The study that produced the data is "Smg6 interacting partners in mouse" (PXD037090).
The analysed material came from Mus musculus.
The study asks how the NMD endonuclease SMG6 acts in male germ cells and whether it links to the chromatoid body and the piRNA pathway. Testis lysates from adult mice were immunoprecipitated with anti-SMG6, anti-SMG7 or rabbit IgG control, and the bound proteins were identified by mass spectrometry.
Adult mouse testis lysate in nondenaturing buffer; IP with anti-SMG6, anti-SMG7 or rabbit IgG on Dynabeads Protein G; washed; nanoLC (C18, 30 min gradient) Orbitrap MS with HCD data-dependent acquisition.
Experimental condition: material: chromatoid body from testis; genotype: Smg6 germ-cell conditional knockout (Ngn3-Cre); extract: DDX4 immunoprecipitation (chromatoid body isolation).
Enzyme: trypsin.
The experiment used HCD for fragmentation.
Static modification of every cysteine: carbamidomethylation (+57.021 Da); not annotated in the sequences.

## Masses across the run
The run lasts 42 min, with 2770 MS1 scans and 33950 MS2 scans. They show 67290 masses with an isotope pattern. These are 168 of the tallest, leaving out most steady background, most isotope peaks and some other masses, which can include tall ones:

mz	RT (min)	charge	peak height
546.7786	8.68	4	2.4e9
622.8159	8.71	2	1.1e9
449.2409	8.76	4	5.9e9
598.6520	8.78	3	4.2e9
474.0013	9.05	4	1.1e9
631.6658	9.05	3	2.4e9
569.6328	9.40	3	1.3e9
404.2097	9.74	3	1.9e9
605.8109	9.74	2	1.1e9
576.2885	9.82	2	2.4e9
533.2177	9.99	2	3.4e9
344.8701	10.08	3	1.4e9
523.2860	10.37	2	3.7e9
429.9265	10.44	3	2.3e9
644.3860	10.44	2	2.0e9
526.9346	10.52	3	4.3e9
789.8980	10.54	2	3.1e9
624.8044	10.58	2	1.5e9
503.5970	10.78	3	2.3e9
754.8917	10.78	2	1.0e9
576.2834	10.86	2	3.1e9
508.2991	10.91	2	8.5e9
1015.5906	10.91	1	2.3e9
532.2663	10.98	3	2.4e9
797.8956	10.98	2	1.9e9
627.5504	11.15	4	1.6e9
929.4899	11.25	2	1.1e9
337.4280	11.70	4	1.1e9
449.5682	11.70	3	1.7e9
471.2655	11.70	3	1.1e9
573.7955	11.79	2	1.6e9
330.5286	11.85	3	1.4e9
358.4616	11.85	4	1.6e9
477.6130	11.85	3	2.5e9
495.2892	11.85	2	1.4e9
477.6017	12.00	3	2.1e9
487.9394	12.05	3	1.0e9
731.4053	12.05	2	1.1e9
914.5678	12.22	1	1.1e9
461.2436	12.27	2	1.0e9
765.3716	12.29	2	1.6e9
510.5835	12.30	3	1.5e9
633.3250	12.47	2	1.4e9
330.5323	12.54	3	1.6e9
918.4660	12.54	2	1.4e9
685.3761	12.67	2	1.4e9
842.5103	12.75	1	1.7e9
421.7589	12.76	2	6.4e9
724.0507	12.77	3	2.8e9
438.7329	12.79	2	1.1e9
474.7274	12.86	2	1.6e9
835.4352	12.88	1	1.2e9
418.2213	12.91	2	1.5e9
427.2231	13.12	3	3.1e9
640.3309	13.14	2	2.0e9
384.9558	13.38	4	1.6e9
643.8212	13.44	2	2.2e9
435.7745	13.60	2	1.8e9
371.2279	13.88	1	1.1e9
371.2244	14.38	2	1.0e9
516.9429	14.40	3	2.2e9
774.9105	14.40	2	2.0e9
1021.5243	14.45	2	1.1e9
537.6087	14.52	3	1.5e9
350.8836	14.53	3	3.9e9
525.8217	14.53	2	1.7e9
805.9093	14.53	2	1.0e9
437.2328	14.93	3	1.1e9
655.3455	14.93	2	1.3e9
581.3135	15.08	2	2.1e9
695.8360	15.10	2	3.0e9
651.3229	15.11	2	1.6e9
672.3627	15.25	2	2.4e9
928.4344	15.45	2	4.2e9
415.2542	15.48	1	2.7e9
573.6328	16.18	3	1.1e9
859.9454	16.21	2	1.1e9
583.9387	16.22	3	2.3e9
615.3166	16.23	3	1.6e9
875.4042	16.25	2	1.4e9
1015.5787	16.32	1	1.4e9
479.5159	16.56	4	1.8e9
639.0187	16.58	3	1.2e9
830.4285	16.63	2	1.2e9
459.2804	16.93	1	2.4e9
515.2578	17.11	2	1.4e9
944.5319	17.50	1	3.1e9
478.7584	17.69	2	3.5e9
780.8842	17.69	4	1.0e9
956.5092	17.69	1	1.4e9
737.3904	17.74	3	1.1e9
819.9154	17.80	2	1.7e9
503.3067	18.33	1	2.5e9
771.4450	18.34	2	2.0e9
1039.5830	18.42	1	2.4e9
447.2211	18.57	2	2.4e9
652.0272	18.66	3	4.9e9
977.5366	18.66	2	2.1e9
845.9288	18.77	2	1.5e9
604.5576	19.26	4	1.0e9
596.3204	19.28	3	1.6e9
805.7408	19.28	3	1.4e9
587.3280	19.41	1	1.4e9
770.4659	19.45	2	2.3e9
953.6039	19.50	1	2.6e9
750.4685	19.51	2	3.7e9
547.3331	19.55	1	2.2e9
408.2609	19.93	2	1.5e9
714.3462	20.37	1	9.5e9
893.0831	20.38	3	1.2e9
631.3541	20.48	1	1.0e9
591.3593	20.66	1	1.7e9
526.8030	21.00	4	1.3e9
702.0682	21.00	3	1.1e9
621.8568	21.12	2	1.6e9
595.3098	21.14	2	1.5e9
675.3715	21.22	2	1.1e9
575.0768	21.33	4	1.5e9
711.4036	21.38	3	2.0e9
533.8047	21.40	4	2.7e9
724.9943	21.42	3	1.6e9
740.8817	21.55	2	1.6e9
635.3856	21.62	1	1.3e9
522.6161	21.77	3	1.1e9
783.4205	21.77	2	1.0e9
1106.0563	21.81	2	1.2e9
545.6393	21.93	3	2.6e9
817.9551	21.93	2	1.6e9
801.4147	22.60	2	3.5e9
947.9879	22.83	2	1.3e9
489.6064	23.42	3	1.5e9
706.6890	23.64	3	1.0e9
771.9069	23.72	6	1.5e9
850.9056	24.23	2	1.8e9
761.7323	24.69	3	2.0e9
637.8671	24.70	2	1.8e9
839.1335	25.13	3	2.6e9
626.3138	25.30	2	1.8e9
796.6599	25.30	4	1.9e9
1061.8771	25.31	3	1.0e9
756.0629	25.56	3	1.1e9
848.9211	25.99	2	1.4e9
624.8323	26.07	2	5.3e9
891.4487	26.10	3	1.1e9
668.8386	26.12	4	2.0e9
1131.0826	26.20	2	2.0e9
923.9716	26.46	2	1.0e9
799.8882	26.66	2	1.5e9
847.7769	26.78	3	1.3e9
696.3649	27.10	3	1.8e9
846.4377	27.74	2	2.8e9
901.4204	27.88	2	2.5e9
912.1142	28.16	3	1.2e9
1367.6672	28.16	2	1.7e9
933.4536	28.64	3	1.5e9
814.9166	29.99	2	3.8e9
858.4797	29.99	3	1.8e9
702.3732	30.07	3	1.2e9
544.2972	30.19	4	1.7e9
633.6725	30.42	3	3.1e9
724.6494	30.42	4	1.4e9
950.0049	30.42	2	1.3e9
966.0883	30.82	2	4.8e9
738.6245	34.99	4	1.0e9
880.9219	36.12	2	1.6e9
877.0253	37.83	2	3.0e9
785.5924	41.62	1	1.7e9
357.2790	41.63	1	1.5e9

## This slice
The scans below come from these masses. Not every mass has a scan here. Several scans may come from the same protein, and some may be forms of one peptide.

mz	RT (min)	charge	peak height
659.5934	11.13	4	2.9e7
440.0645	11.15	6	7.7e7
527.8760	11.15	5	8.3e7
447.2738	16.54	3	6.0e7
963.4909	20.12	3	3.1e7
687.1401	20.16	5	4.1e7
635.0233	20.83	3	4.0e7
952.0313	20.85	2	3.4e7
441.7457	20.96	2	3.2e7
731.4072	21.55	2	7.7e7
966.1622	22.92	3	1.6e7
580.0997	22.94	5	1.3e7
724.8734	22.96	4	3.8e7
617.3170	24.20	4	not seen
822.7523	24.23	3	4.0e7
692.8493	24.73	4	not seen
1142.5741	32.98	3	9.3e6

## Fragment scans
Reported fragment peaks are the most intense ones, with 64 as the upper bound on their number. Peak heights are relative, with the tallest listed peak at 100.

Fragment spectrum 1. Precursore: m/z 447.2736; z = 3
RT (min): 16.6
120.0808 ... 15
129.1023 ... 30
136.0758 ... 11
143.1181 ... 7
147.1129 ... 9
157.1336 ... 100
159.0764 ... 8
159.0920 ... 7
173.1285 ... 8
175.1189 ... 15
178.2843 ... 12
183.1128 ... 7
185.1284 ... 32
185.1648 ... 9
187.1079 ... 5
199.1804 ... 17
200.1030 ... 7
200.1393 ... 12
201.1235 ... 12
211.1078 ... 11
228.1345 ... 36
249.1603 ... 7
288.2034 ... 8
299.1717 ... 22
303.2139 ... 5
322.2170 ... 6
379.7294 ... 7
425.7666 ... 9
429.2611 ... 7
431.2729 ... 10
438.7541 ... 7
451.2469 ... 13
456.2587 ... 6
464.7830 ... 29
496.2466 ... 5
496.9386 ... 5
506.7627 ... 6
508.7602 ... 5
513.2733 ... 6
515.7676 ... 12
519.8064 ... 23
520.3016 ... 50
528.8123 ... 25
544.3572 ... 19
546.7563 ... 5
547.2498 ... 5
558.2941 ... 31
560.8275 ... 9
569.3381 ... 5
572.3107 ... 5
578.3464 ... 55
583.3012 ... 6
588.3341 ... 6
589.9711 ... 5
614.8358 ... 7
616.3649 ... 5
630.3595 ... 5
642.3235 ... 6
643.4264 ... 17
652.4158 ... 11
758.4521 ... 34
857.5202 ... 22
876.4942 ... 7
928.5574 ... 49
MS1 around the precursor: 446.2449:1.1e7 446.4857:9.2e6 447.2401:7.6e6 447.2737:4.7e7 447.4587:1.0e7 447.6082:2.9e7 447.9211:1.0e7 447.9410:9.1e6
Assignment: AIVQAVDVLQRK (99%)
Protein: Tudor domain-containing protein 1 (Tdrd1, Q99MV1)
Peak assignments:
147.1129 → y1
303.2139 → y2
431.2729 → y3
544.3572 → y4
643.4264 → y5
322.2170 → y5^2
758.4521 → y6
379.7294 → y6^2
857.5202 → y7
429.2611 → y7^2
928.5574 → y8
464.7830 → y8^2
528.8123 → y9^2
578.3464 → y10^2
185.1284 → b2
129.1023 → y1-18
519.8064 → y9-18^2
520.3016 → y9-17^2
569.3381 → y10-18^2
157.1336 → a2
200.1030 → int(QA)
200.1393 → int(VQ-28)
228.1345 → int(VQ)
299.1717 → int(VQA)

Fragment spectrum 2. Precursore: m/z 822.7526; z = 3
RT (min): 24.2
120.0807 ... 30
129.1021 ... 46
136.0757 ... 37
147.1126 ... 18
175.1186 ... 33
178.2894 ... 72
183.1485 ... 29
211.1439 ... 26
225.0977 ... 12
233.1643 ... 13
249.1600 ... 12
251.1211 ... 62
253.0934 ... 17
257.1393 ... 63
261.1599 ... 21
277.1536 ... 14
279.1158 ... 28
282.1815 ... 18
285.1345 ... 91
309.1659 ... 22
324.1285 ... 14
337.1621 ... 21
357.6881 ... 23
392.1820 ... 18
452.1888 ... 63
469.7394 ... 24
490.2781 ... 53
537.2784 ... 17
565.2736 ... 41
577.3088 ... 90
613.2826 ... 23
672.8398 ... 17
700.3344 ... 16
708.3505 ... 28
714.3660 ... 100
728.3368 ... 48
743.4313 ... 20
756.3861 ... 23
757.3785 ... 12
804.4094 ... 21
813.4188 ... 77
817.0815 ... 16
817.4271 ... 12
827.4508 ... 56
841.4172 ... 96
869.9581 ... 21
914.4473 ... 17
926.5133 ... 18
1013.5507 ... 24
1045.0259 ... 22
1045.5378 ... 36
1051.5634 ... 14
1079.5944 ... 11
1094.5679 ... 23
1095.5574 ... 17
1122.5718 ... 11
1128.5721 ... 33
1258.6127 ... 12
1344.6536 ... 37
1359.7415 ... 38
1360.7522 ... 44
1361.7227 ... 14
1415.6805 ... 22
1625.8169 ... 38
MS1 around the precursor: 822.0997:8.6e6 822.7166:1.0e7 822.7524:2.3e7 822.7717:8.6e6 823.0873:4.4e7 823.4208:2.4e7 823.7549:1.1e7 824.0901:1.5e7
Assignment: GAAHDIYLPLASEDSVLHSPAFR (99%)
Protein: Adenosine deaminase domain-containing protein 2 (Adad2, Q9D5P4)
Peak assignments:
175.1186 → y1
490.2781 → y4
577.3088 → y5
714.3660 → y6
357.6881 → y6^2
827.4508 → y7
926.5133 → y8
1013.5507 → y9
1128.5721 → y10
1344.6536 → y12
672.8398 → y12^2
1415.6805 → y13
708.3505 → y13^2
1625.8169 → y15
813.4188 → y15^2
869.9581 → y16^2
337.1621 → b4
452.1888 → b5
565.2736 → b6
728.3368 → b7
841.4172 → b8
469.7394 → b9^2
1051.5634 → b10
756.3861 → y14-17^2
804.4094 → y15-18^2
309.1659 → a4
537.2784 → a6
817.0815 → prec-17^3
183.1485 → int(LP-28)
211.1439 → int(LP)
225.0977 → int(HS)
249.1600 → int(IY-28)
253.0934 → int(HD)
277.1536 → int(IY)
282.1815 → int(PLA)
324.1285 → int(AHD)
392.1820 → int(DIY)
613.2826 → int(PLASED)
120.0807 → F immonium
136.0757 → Y immonium

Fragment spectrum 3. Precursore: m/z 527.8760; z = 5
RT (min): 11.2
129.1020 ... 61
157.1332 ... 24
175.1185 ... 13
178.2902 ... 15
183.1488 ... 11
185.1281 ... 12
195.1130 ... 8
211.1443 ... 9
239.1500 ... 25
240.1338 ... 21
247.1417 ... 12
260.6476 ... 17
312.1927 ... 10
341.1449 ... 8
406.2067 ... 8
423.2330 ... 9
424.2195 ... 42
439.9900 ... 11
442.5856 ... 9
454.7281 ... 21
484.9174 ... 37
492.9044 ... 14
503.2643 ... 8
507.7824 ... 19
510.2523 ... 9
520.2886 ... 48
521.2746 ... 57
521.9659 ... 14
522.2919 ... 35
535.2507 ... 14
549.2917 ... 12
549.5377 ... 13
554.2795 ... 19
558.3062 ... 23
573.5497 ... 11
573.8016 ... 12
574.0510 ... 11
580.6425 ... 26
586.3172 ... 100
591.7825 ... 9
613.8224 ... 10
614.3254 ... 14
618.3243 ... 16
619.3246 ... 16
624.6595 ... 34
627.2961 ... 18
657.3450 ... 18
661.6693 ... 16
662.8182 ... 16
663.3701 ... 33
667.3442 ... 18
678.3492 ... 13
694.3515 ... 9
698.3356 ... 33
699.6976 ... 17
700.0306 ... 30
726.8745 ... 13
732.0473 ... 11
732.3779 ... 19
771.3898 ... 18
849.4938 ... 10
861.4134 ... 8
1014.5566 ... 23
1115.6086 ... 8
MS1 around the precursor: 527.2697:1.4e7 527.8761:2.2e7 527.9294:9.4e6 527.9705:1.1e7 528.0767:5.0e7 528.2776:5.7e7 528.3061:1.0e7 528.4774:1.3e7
Assignment: ESKPPPQDPLRSPVAQHNHPTFR (99%)
Protein: Tudor domain-containing protein 1 (Tdrd1, Q99MV1)
Peak assignments:
175.1185 → y1
423.2330 → y3
520.2886 → y4
260.6476 → y4^2
657.3450 → y5
771.3898 → y6
454.7281 → y7^2
554.2795 → y9^2
586.3172 → y15^3
624.6595 → y16^3
667.3442 → y17^3
699.6976 → y18^3
732.0473 → y19^3
406.2067 → y3-17
503.2643 → y4-17
424.2195 → b4-18
521.2746 → b5-18
618.3243 → b6-18
861.4134 → b8-18
614.3254 → b11-18^2
183.1488 → int(PL-28)
195.1130 → int(PP)
211.1443 → int(PL)
341.1449 → int(PQD)
535.2507 → int(PPPQD)
700.0306 → y18^3 M+1
732.3779 → y19^3 M+1

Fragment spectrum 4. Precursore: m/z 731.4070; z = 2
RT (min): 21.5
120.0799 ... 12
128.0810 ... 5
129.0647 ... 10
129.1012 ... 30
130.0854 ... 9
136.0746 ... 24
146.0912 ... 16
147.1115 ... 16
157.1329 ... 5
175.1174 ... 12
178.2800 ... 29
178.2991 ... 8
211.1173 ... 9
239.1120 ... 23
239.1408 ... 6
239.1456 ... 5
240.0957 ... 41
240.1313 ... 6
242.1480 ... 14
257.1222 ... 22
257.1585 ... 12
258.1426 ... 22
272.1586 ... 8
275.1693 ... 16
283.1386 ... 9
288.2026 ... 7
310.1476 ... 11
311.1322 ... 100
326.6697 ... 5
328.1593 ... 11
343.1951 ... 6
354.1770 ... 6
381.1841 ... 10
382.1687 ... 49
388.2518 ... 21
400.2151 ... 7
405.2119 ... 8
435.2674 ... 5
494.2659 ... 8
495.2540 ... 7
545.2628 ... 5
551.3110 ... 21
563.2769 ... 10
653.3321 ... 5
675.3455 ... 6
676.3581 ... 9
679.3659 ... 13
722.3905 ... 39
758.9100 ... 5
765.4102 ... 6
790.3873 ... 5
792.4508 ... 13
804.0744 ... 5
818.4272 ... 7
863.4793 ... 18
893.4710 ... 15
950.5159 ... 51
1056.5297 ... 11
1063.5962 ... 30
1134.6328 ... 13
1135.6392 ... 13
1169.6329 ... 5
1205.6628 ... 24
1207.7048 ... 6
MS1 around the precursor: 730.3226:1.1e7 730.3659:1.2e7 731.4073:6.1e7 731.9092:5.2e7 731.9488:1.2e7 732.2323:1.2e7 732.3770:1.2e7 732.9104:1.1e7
Assignment: QQAALSALQYIQK (99%)
Protein: Adenosine deaminase domain-containing protein 2 (Adad2, Q9D5P4)
Peak assignments:
147.1115 → y1
275.1693 → y2
388.2518 → y3
551.3110 → y4
679.3659 → y5
792.4508 → y6
863.4793 → y7
950.5159 → y8
1063.5962 → y9
1134.6328 → y10
1205.6628 → y11
257.1222 → b2
328.1593 → b3
129.1012 → y1-18
130.0854 → y1-17
257.1585 → y2-18
258.1426 → y2-17
239.1120 → b2-18
240.0957 → b2-17
310.1476 → b3-18
311.1322 → b3-17
381.1841 → b4-18
382.1687 → b4-17
494.2659 → b5-18
495.2540 → b5-17
653.3321 → b7-17
765.4102 → b8-18
893.4710 → b9-18
1056.5297 → b10-18
1169.6329 → b11-18
722.3905 → prec-18^2
242.1480 → int(LQ)
272.1586 → int(ALS)
343.1951 → int(AALS)
400.2151 → int(SALQ)
136.0746 → Y immonium
1135.6392 → y10 M+1

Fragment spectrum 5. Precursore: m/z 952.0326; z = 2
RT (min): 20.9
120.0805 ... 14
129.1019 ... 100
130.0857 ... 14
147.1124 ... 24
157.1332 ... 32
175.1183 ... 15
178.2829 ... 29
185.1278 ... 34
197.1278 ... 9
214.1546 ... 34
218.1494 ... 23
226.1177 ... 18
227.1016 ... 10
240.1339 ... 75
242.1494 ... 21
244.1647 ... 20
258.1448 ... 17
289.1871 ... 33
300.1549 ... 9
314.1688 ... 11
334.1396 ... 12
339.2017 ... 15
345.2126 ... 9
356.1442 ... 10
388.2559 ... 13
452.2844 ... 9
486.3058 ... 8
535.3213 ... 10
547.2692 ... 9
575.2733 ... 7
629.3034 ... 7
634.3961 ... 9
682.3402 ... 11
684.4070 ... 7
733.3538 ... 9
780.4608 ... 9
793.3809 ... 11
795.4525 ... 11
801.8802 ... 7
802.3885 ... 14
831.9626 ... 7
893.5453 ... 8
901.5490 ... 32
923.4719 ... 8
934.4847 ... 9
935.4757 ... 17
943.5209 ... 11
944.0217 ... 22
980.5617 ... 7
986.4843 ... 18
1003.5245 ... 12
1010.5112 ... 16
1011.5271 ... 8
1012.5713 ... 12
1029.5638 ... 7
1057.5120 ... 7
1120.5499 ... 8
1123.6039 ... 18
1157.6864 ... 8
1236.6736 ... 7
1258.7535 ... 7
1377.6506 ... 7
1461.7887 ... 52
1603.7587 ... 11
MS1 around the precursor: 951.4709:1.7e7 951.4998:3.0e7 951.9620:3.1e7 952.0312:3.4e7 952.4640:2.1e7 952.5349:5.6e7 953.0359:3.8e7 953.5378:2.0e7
Assignment: ALEKPQLLSLQTYEAAK (99%)
Protein: Adenosine deaminase domain-containing protein 2 (Adad2, Q9D5P4)
Peak assignments:
147.1124 → y1
218.1494 → y2
289.1871 → y3
682.3402 → y6
923.4719 → y8
1010.5112 → y9
1123.6039 → y10
1236.6736 → y11
1461.7887 → y13
795.4525 → y14^2
185.1278 → b2
314.1688 → b3
780.4608 → b7
893.5453 → b8
980.5617 → b9
129.1019 → y1-18
130.0857 → y1-17
793.3809 → y7-17
157.1332 → a2
943.5209 → prec-17^2
339.2017 → int(PQL)
452.2844 → int(PQLL)
944.0217 → prec-17^2 M+1

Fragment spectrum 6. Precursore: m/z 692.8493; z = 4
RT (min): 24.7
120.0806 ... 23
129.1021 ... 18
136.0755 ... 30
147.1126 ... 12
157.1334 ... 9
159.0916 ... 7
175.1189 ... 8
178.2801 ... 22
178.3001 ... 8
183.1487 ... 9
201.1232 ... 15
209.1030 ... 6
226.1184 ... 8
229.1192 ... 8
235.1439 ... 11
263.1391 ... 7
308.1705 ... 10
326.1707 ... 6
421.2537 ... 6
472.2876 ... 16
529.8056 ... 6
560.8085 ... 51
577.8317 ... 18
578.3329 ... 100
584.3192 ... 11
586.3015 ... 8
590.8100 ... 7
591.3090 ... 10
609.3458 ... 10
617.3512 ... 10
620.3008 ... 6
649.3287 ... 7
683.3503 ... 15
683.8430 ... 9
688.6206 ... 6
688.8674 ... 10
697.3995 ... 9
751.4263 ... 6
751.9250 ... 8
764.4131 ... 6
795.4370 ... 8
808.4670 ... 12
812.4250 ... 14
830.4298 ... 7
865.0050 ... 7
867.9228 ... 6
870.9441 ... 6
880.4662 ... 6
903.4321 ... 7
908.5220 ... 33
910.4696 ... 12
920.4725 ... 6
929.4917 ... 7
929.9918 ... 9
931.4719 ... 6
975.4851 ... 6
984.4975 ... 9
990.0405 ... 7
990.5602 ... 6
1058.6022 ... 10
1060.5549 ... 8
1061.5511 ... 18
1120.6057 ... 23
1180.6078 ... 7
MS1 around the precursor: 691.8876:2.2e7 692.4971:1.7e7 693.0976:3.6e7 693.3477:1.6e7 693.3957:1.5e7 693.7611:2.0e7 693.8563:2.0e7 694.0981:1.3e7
Assignment: AHVLYIDYGNEEMIPIDSVHPLSR (99%)
Protein: Tudor domain-containing protein 1 (Tdrd1, Q99MV1)
Peak assignments:
175.1189 → y1
472.2876 → y4
609.3458 → y5
795.4370 → y7
910.4696 → y8
1120.6057 → y10
560.8085 → y10^2
617.3512 → y11^2
209.1030 → b2
308.1705 → b3
421.2537 → b4
584.3192 → b5
697.3995 → b6
812.4250 → b7
975.4851 → b8
326.1707 → int(PID)
649.3287 → int(PIDSVH)
136.0755 → Y immonium

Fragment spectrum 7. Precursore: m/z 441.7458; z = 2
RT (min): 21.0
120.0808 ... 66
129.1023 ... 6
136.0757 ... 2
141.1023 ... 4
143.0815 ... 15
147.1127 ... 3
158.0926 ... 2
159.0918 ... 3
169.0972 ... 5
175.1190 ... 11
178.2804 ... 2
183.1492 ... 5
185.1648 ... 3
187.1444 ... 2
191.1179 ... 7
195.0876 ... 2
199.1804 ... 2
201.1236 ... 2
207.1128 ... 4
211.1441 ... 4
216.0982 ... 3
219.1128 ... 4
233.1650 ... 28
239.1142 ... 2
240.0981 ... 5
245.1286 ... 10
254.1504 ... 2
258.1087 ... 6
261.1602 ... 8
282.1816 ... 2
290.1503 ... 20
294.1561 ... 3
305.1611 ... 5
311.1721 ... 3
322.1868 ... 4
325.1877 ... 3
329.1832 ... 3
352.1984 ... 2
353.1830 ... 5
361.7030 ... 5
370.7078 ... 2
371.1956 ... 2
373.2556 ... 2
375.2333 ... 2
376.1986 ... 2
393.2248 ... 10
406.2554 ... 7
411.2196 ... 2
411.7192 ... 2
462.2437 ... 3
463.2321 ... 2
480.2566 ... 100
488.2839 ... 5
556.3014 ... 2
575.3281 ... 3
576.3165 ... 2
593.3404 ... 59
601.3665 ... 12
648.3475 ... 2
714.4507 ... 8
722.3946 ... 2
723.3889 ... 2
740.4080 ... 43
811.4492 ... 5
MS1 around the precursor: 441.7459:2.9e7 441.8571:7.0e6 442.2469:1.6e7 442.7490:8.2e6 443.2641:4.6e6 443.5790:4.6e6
Assignment: AAFLSAFR (99%)
Protein: Adenosine deaminase domain-containing protein 2 (Adad2, Q9D5P4)
Peak assignments:
175.1190 → y1
322.1868 → y2
393.2248 → y3
480.2566 → y4
593.3404 → y5
740.4080 → y6
370.7078 → y6^2
811.4492 → y7
143.0815 → b2
290.1503 → b3
158.0926 → y1-17
305.1611 → y2-17
376.1986 → y3-17
462.2437 → y4-18
463.2321 → y4-17
575.3281 → y5-18
576.3165 → y5-17
722.3946 → y6-18
723.3889 → y6-17
361.7030 → y6-18^2
191.1179 → int(AF-28)
201.1236 → int(LS)
219.1128 → int(AF)
233.1650 → int(FL-28)
261.1602 → int(FL)
120.0808 → F immonium

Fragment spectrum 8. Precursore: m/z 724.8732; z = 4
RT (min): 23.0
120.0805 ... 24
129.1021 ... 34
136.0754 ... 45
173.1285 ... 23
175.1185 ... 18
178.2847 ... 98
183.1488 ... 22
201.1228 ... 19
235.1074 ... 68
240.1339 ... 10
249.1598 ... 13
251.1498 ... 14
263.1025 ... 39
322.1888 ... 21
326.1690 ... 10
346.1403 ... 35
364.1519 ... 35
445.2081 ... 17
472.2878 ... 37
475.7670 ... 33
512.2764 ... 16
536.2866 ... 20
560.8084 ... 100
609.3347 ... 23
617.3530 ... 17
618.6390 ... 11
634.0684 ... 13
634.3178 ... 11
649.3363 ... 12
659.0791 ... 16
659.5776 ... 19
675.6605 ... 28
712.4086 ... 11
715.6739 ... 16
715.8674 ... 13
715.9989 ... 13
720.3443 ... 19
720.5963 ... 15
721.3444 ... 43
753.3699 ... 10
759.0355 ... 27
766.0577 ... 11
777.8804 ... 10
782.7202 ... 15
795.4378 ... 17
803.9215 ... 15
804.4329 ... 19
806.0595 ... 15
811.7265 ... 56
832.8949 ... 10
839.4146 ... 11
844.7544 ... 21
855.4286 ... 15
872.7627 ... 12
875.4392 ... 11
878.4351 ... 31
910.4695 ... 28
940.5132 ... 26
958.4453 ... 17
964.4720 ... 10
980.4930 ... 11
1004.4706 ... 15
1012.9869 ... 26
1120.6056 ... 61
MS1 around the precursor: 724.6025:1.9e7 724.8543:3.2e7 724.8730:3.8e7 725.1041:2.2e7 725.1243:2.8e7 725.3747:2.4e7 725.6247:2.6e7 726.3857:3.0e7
Compared with scan 6, this peptide measures about 128.10 Da heavier. Recurring here: that scan's y1, y4, y5, y7, y8, y10, y10^2 and y11^2. Moved by the same mass: scan 6's b5 to 712.4086 (b6 here), b7 to 940.5132 (b8 here).
Assignment: KAHVLYIDYGNEEMIPIDSVHPLSR (90%)
Protein: Tudor domain-containing protein 1 (Tdrd1, Q99MV1)
Peak assignments:
175.1185 → y1
472.2878 → y4
609.3347 → y5
795.4378 → y7
910.4695 → y8
512.2764 → y9^2
1120.6056 → y10
560.8084 → y10^2
617.3530 → y11^2
712.4086 → b6
940.5132 → b8
326.1690 → int(PID)
136.0754 → Y immonium

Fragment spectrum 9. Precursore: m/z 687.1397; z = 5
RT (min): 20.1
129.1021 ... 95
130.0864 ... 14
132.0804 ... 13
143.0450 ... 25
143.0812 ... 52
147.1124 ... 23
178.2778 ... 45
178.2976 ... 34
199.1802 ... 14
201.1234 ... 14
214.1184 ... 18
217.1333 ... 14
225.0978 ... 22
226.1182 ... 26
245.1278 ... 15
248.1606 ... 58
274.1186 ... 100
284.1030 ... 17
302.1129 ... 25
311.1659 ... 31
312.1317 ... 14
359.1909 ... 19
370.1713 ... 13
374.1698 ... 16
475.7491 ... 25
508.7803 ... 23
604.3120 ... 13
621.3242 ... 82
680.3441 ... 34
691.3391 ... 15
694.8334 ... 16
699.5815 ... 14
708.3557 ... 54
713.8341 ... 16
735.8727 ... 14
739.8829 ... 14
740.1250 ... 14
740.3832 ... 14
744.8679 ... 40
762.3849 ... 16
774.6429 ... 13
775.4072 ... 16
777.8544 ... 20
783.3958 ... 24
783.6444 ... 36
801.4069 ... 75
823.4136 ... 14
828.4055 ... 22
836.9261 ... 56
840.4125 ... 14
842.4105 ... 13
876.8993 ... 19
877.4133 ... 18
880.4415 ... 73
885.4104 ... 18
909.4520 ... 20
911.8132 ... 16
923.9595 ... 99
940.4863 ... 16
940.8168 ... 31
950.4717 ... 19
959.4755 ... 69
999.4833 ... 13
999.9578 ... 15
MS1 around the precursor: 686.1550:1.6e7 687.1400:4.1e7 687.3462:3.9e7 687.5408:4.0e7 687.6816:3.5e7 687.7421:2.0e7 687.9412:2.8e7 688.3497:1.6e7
Assignment: DWSSHSTICRPVQQSLNKLEDNKSPFETK (90%)
Protein: Tudor domain-containing protein 1 (Tdrd1, Q99MV1)
Peak assignments:
147.1124 → y1
248.1606 → y2
621.3242 → y5
311.1659 → y5^2
708.3557 → y6
475.7491 → y8^2
775.4072 → y13^2
940.4863 → y24^3
302.1129 → b2
713.8341 → b12^2
777.8544 → b13^2
885.4104 → b15^2
129.1021 → y1-18
130.0864 → y1-17
359.1909 → y3-18
691.3391 → y6-17
823.4136 → y14-17^2
284.1030 → b2-18
876.8993 → b15-17^2
274.1186 → a2
312.1317 → int(SSH)
374.1698 → int(PFE)
940.8168 → y24^3 M+1

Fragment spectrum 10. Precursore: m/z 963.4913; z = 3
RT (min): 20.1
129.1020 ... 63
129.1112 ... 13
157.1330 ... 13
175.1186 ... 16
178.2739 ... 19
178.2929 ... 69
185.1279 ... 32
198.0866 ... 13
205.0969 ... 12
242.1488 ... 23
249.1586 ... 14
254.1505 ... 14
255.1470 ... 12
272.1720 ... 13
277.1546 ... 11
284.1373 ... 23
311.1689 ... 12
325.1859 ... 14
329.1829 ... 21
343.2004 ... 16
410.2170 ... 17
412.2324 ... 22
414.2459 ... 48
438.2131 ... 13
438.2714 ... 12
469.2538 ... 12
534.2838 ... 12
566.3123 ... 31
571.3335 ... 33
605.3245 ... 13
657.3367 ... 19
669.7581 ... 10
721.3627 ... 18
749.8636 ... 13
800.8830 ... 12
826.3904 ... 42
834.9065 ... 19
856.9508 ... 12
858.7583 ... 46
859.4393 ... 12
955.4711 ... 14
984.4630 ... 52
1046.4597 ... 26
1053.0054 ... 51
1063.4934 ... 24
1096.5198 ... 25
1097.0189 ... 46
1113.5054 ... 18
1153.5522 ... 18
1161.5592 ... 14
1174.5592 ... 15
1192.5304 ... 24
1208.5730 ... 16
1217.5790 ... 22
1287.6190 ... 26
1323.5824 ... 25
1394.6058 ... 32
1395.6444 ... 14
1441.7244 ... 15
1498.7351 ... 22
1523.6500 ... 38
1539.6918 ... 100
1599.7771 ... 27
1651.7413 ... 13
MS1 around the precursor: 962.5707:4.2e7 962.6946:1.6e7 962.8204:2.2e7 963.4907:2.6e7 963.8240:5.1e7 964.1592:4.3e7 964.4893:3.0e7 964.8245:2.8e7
Assignment: LAASLQISPGPWKPSGGQEPTEAGDAAPR (90%)
Protein: Adenosine deaminase domain-containing protein 2 (Adad2, Q9D5P4)
Peak assignments:
175.1186 → y1
272.1720 → y2
414.2459 → y4
657.3367 → y7
984.4630 → y10
1113.5054 → y11
1539.6918 → y16
1053.0054 → y21^2
1096.5198 → y22^2
185.1279 → b2
343.2004 → b4
255.1470 → y2-17
1208.5730 → y24-17^2
325.1859 → b4-18
438.2714 → b5-18
157.1330 → a2
311.1689 → int(SLQ-18)
329.1829 → int(SLQ)
412.2324 → int(PWK)
438.2131 → int(PGPW)
469.2538 → int(GPWK)
1097.0189 → y22^2 M+1

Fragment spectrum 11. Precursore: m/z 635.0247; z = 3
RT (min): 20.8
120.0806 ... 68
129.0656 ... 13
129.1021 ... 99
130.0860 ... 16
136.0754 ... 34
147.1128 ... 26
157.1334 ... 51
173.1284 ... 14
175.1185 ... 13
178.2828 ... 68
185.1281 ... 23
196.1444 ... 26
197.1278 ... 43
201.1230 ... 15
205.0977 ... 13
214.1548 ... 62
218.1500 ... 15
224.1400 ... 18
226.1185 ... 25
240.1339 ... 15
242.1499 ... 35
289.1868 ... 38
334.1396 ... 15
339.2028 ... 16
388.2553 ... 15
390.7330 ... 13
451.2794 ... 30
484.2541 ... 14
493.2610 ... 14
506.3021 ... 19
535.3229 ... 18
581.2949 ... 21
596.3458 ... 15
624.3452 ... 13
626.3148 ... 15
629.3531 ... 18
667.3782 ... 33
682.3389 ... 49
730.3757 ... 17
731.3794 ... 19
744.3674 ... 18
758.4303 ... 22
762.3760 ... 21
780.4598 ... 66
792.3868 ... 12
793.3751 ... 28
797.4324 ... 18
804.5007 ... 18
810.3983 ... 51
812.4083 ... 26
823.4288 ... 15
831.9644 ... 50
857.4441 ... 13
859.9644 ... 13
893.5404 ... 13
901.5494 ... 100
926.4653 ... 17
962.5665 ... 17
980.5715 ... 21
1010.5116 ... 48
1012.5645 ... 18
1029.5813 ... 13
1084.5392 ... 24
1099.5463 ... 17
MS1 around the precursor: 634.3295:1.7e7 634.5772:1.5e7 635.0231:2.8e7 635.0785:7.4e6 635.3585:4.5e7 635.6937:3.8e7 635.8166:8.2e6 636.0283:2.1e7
The same neutral mass as scan 5, at another charge and at about the same time. Recurring here: that scan's b7, b8, b9, y1, y2, y3, y6 and y9.
Assignment: ALEKPQLLSLQTYEAAK (99%)
Protein: Adenosine deaminase domain-containing protein 2 (Adad2, Q9D5P4)
Peak assignments:
147.1128 → y1
218.1500 → y2
289.1868 → y3
581.2949 → y5
682.3389 → y6
810.3983 → y7
1010.5116 → y9
859.9644 → y15^2
185.1281 → b2
667.3782 → b6
780.4598 → b7
390.7330 → b7^2
893.5404 → b8
980.5715 → b9
129.1021 → y1-18
130.0860 → y1-17
201.1230 → y2-17
792.3868 → y7-18
793.3751 → y7-17
962.5665 → b9-18
157.1334 → a2
629.3531 → prec-17^3
339.2028 → int(PQL)
136.0754 → Y immonium

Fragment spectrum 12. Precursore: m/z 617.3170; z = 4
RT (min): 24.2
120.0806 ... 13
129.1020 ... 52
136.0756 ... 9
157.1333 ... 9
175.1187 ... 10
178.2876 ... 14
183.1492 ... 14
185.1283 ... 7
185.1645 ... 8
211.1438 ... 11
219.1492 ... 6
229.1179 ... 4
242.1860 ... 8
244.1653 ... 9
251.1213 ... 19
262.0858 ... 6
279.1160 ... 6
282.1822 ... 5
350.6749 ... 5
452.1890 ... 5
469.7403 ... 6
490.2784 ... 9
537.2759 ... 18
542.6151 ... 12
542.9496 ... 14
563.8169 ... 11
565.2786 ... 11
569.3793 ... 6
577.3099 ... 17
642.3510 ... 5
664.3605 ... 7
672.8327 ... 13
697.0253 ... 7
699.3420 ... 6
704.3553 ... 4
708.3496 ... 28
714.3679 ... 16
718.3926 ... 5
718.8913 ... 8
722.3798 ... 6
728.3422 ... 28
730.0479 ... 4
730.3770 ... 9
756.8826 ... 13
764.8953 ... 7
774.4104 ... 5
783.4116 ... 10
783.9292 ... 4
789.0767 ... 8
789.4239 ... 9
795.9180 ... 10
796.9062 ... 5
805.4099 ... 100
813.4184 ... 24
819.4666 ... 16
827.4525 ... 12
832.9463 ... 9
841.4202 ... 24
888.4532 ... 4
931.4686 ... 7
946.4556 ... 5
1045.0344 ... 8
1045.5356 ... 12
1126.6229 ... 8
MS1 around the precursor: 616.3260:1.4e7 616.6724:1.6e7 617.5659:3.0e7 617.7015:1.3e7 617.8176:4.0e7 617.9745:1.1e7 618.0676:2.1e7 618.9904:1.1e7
Same neutral mass as scan 2, at another charge and at about the same time. Shared peaks include scan 2's y1, y4, y5, y6, y7, y12^2, y13^2 and y15^2.
Assignment: GAAHDIYLPLASEDSVLHSPAFR (99%)
Protein: Adenosine deaminase domain-containing protein 2 (Adad2, Q9D5P4)
Peak assignments:
175.1187 → y1
490.2784 → y4
577.3099 → y5
714.3679 → y6
827.4525 → y7
672.8327 → y12^2
708.3496 → y13^2
764.8953 → y14^2
813.4184 → y15^2
542.6151 → y15^3
452.1890 → b5
565.2786 → b6
728.3422 → b7
841.4202 → b8
469.7403 → b9^2
699.3420 → y13-18^2
537.2759 → a6
282.1822 → int(PLA)
120.0806 → F immonium
136.0756 → Y immonium
542.9496 → y15^3 M+1

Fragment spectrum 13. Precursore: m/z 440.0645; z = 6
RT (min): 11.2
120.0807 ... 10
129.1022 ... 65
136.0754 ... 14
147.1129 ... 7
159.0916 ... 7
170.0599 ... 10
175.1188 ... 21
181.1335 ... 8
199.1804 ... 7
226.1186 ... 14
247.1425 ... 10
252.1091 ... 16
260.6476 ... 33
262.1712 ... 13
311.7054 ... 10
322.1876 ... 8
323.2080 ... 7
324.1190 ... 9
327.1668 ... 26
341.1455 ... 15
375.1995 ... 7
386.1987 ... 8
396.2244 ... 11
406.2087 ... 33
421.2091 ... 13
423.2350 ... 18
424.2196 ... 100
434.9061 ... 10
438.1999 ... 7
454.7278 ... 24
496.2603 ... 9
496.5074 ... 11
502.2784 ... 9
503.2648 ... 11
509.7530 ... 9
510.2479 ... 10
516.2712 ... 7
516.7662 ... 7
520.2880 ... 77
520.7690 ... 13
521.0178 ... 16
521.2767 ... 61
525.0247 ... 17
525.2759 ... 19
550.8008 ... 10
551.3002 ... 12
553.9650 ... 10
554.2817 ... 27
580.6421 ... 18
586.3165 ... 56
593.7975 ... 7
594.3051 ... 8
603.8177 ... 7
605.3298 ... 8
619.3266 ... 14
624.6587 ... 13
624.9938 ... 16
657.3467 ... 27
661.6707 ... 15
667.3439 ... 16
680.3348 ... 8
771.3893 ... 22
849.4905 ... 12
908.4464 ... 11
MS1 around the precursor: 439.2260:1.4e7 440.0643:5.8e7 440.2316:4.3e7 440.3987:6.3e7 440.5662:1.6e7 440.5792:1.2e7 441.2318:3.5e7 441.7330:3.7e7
Same neutral mass as scan 3, at another charge and at about the same time. Shared peaks include that scan's y4, y4^2, y5, y6, y7^2, y15^3, y16^3 and y17^3.
Assignment: ESKPPPQDPLRSPVAQHNHPTFR (99%)
Protein: Tudor domain-containing protein 1 (Tdrd1, Q99MV1)
Peak assignments:
175.1188 → y1
322.1876 → y2
423.2350 → y3
520.2880 → y4
260.6476 → y4^2
657.3467 → y5
771.3893 → y6
386.1987 → y6^2
908.4464 → y7
454.7278 → y7^2
516.2712 → y13^3
553.9650 → y14^3
586.3165 → y15^3
624.6587 → y16^3
667.3439 → y17^3
406.2087 → y3-17
502.2784 → y4-18
503.2648 → y4-17
509.7530 → y8-18^2
510.2479 → y8-17^2
327.1668 → b3-18
424.2196 → b4-18
521.2767 → b5-18
226.1186 → int(PQ)
252.1091 → int(HN)
323.2080 → int(KPP)
341.1455 → int(PQD)
396.2244 → int(PVAQ)
438.1999 → int(PPQD)
120.0807 → F immonium
624.9938 → y16^3 M+1

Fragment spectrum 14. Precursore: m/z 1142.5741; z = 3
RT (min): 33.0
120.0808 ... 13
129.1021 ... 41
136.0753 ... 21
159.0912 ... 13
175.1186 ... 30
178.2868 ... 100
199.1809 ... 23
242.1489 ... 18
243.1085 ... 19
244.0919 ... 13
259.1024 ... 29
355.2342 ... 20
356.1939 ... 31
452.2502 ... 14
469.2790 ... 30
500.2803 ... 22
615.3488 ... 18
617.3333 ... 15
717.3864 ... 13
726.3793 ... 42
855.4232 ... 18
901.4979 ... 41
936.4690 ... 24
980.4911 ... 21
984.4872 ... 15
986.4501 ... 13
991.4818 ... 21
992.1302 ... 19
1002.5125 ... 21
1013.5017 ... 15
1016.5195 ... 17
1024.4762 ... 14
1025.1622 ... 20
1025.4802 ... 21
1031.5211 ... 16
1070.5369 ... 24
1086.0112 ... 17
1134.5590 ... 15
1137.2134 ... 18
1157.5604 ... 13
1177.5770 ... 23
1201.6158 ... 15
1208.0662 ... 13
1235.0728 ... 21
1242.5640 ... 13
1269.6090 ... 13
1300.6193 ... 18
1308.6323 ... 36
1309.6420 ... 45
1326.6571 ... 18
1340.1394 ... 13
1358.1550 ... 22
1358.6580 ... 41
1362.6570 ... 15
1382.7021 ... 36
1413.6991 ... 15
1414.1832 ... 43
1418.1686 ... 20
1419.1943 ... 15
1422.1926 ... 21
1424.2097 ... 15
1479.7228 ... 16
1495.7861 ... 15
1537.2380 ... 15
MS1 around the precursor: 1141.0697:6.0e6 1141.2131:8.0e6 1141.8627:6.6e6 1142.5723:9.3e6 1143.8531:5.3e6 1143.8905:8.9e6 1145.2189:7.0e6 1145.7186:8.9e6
Assignment: ILQNIQVFDFTFSPEEMKQLDALNKNWR selected as M+1 (70%) or ILQN(deam)IQVFDFTFSPEEMKQLDALNKNWR (10%) or ILQNIQ(deam)VFDFTFSPEEMKQLDALNKNWR (10%)
The 1 Da shift has two readings: isotope or deamidation.
Protein: Aldo-keto reductase family 1 member A1 (Akr1a1, Q9JII6)
Peak assignments for the first candidate:
175.1186 → y1
717.3864 → y5
901.4979 → y7
1016.5195 → y8
936.4690 → y15^2
1177.5770 → y19^2
1235.0728 → y20^2
1308.6323 → y21^2
1358.1550 → y22^2
1422.1926 → y23^2
355.2342 → b3
469.2790 → b4
1413.6991 → y23-17^2
452.2502 → b4-17
1201.6158 → b10-17
199.1809 → a2
356.1939 → int(LQN)
120.0808 → F immonium
159.0912 → W immonium
1358.6580 → y22^2 M+1

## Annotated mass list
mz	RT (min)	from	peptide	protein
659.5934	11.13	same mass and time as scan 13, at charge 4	ESKPPPQDPLRSPVAQHNHPTFR	Tdrd1
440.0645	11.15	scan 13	ESKPPPQDPLRSPVAQHNHPTFR	Tdrd1
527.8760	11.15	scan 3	ESKPPPQDPLRSPVAQHNHPTFR	Tdrd1
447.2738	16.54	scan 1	AIVQAVDVLQRK	Tdrd1
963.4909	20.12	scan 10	LAASLQISPGPWKPSGGQEPTEAGDAAPR	Adad2
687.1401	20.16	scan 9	DWSSHSTICRPVQQSLNKLEDNKSPFETK	Tdrd1
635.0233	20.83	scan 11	ALEKPQLLSLQTYEAAK	Adad2
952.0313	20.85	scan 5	ALEKPQLLSLQTYEAAK	Adad2
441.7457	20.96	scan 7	AAFLSAFR	Adad2
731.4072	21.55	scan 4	QQAALSALQYIQK	Adad2
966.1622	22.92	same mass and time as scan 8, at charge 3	KAHVLYIDYGNEEMIPIDSVHPLSR	Tdrd1
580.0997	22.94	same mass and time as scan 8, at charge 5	KAHVLYIDYGNEEMIPIDSVHPLSR	Tdrd1
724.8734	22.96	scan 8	KAHVLYIDYGNEEMIPIDSVHPLSR	Tdrd1
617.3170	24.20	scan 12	GAAHDIYLPLASEDSVLHSPAFR	Adad2
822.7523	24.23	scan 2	GAAHDIYLPLASEDSVLHSPAFR	Adad2
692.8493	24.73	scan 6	AHVLYIDYGNEEMIPIDSVHPLSR	Tdrd1
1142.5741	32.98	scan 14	ILQNIQVFDFTFSPEEMKQLDALNKNWR selected as M+1 (uncertain)	Akr1a1

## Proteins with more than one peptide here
- Scans 1, 3, 6, 8, 9 and 13: 5 peptides of Tudor domain-containing protein 1 (Tdrd1, Q99MV1). These scans cover residues 24-46, 191-219 and 327-362 of its 1172 residues.
- Scans 2, 4, 5, 7, 10, 11 and 12: 5 peptides of Adenosine deaminase domain-containing protein 2 (Adad2, Q9D5P4). These scans cover residues 14-42, 147-159, 323-345, 499-506 and 511-527 of its 561 residues.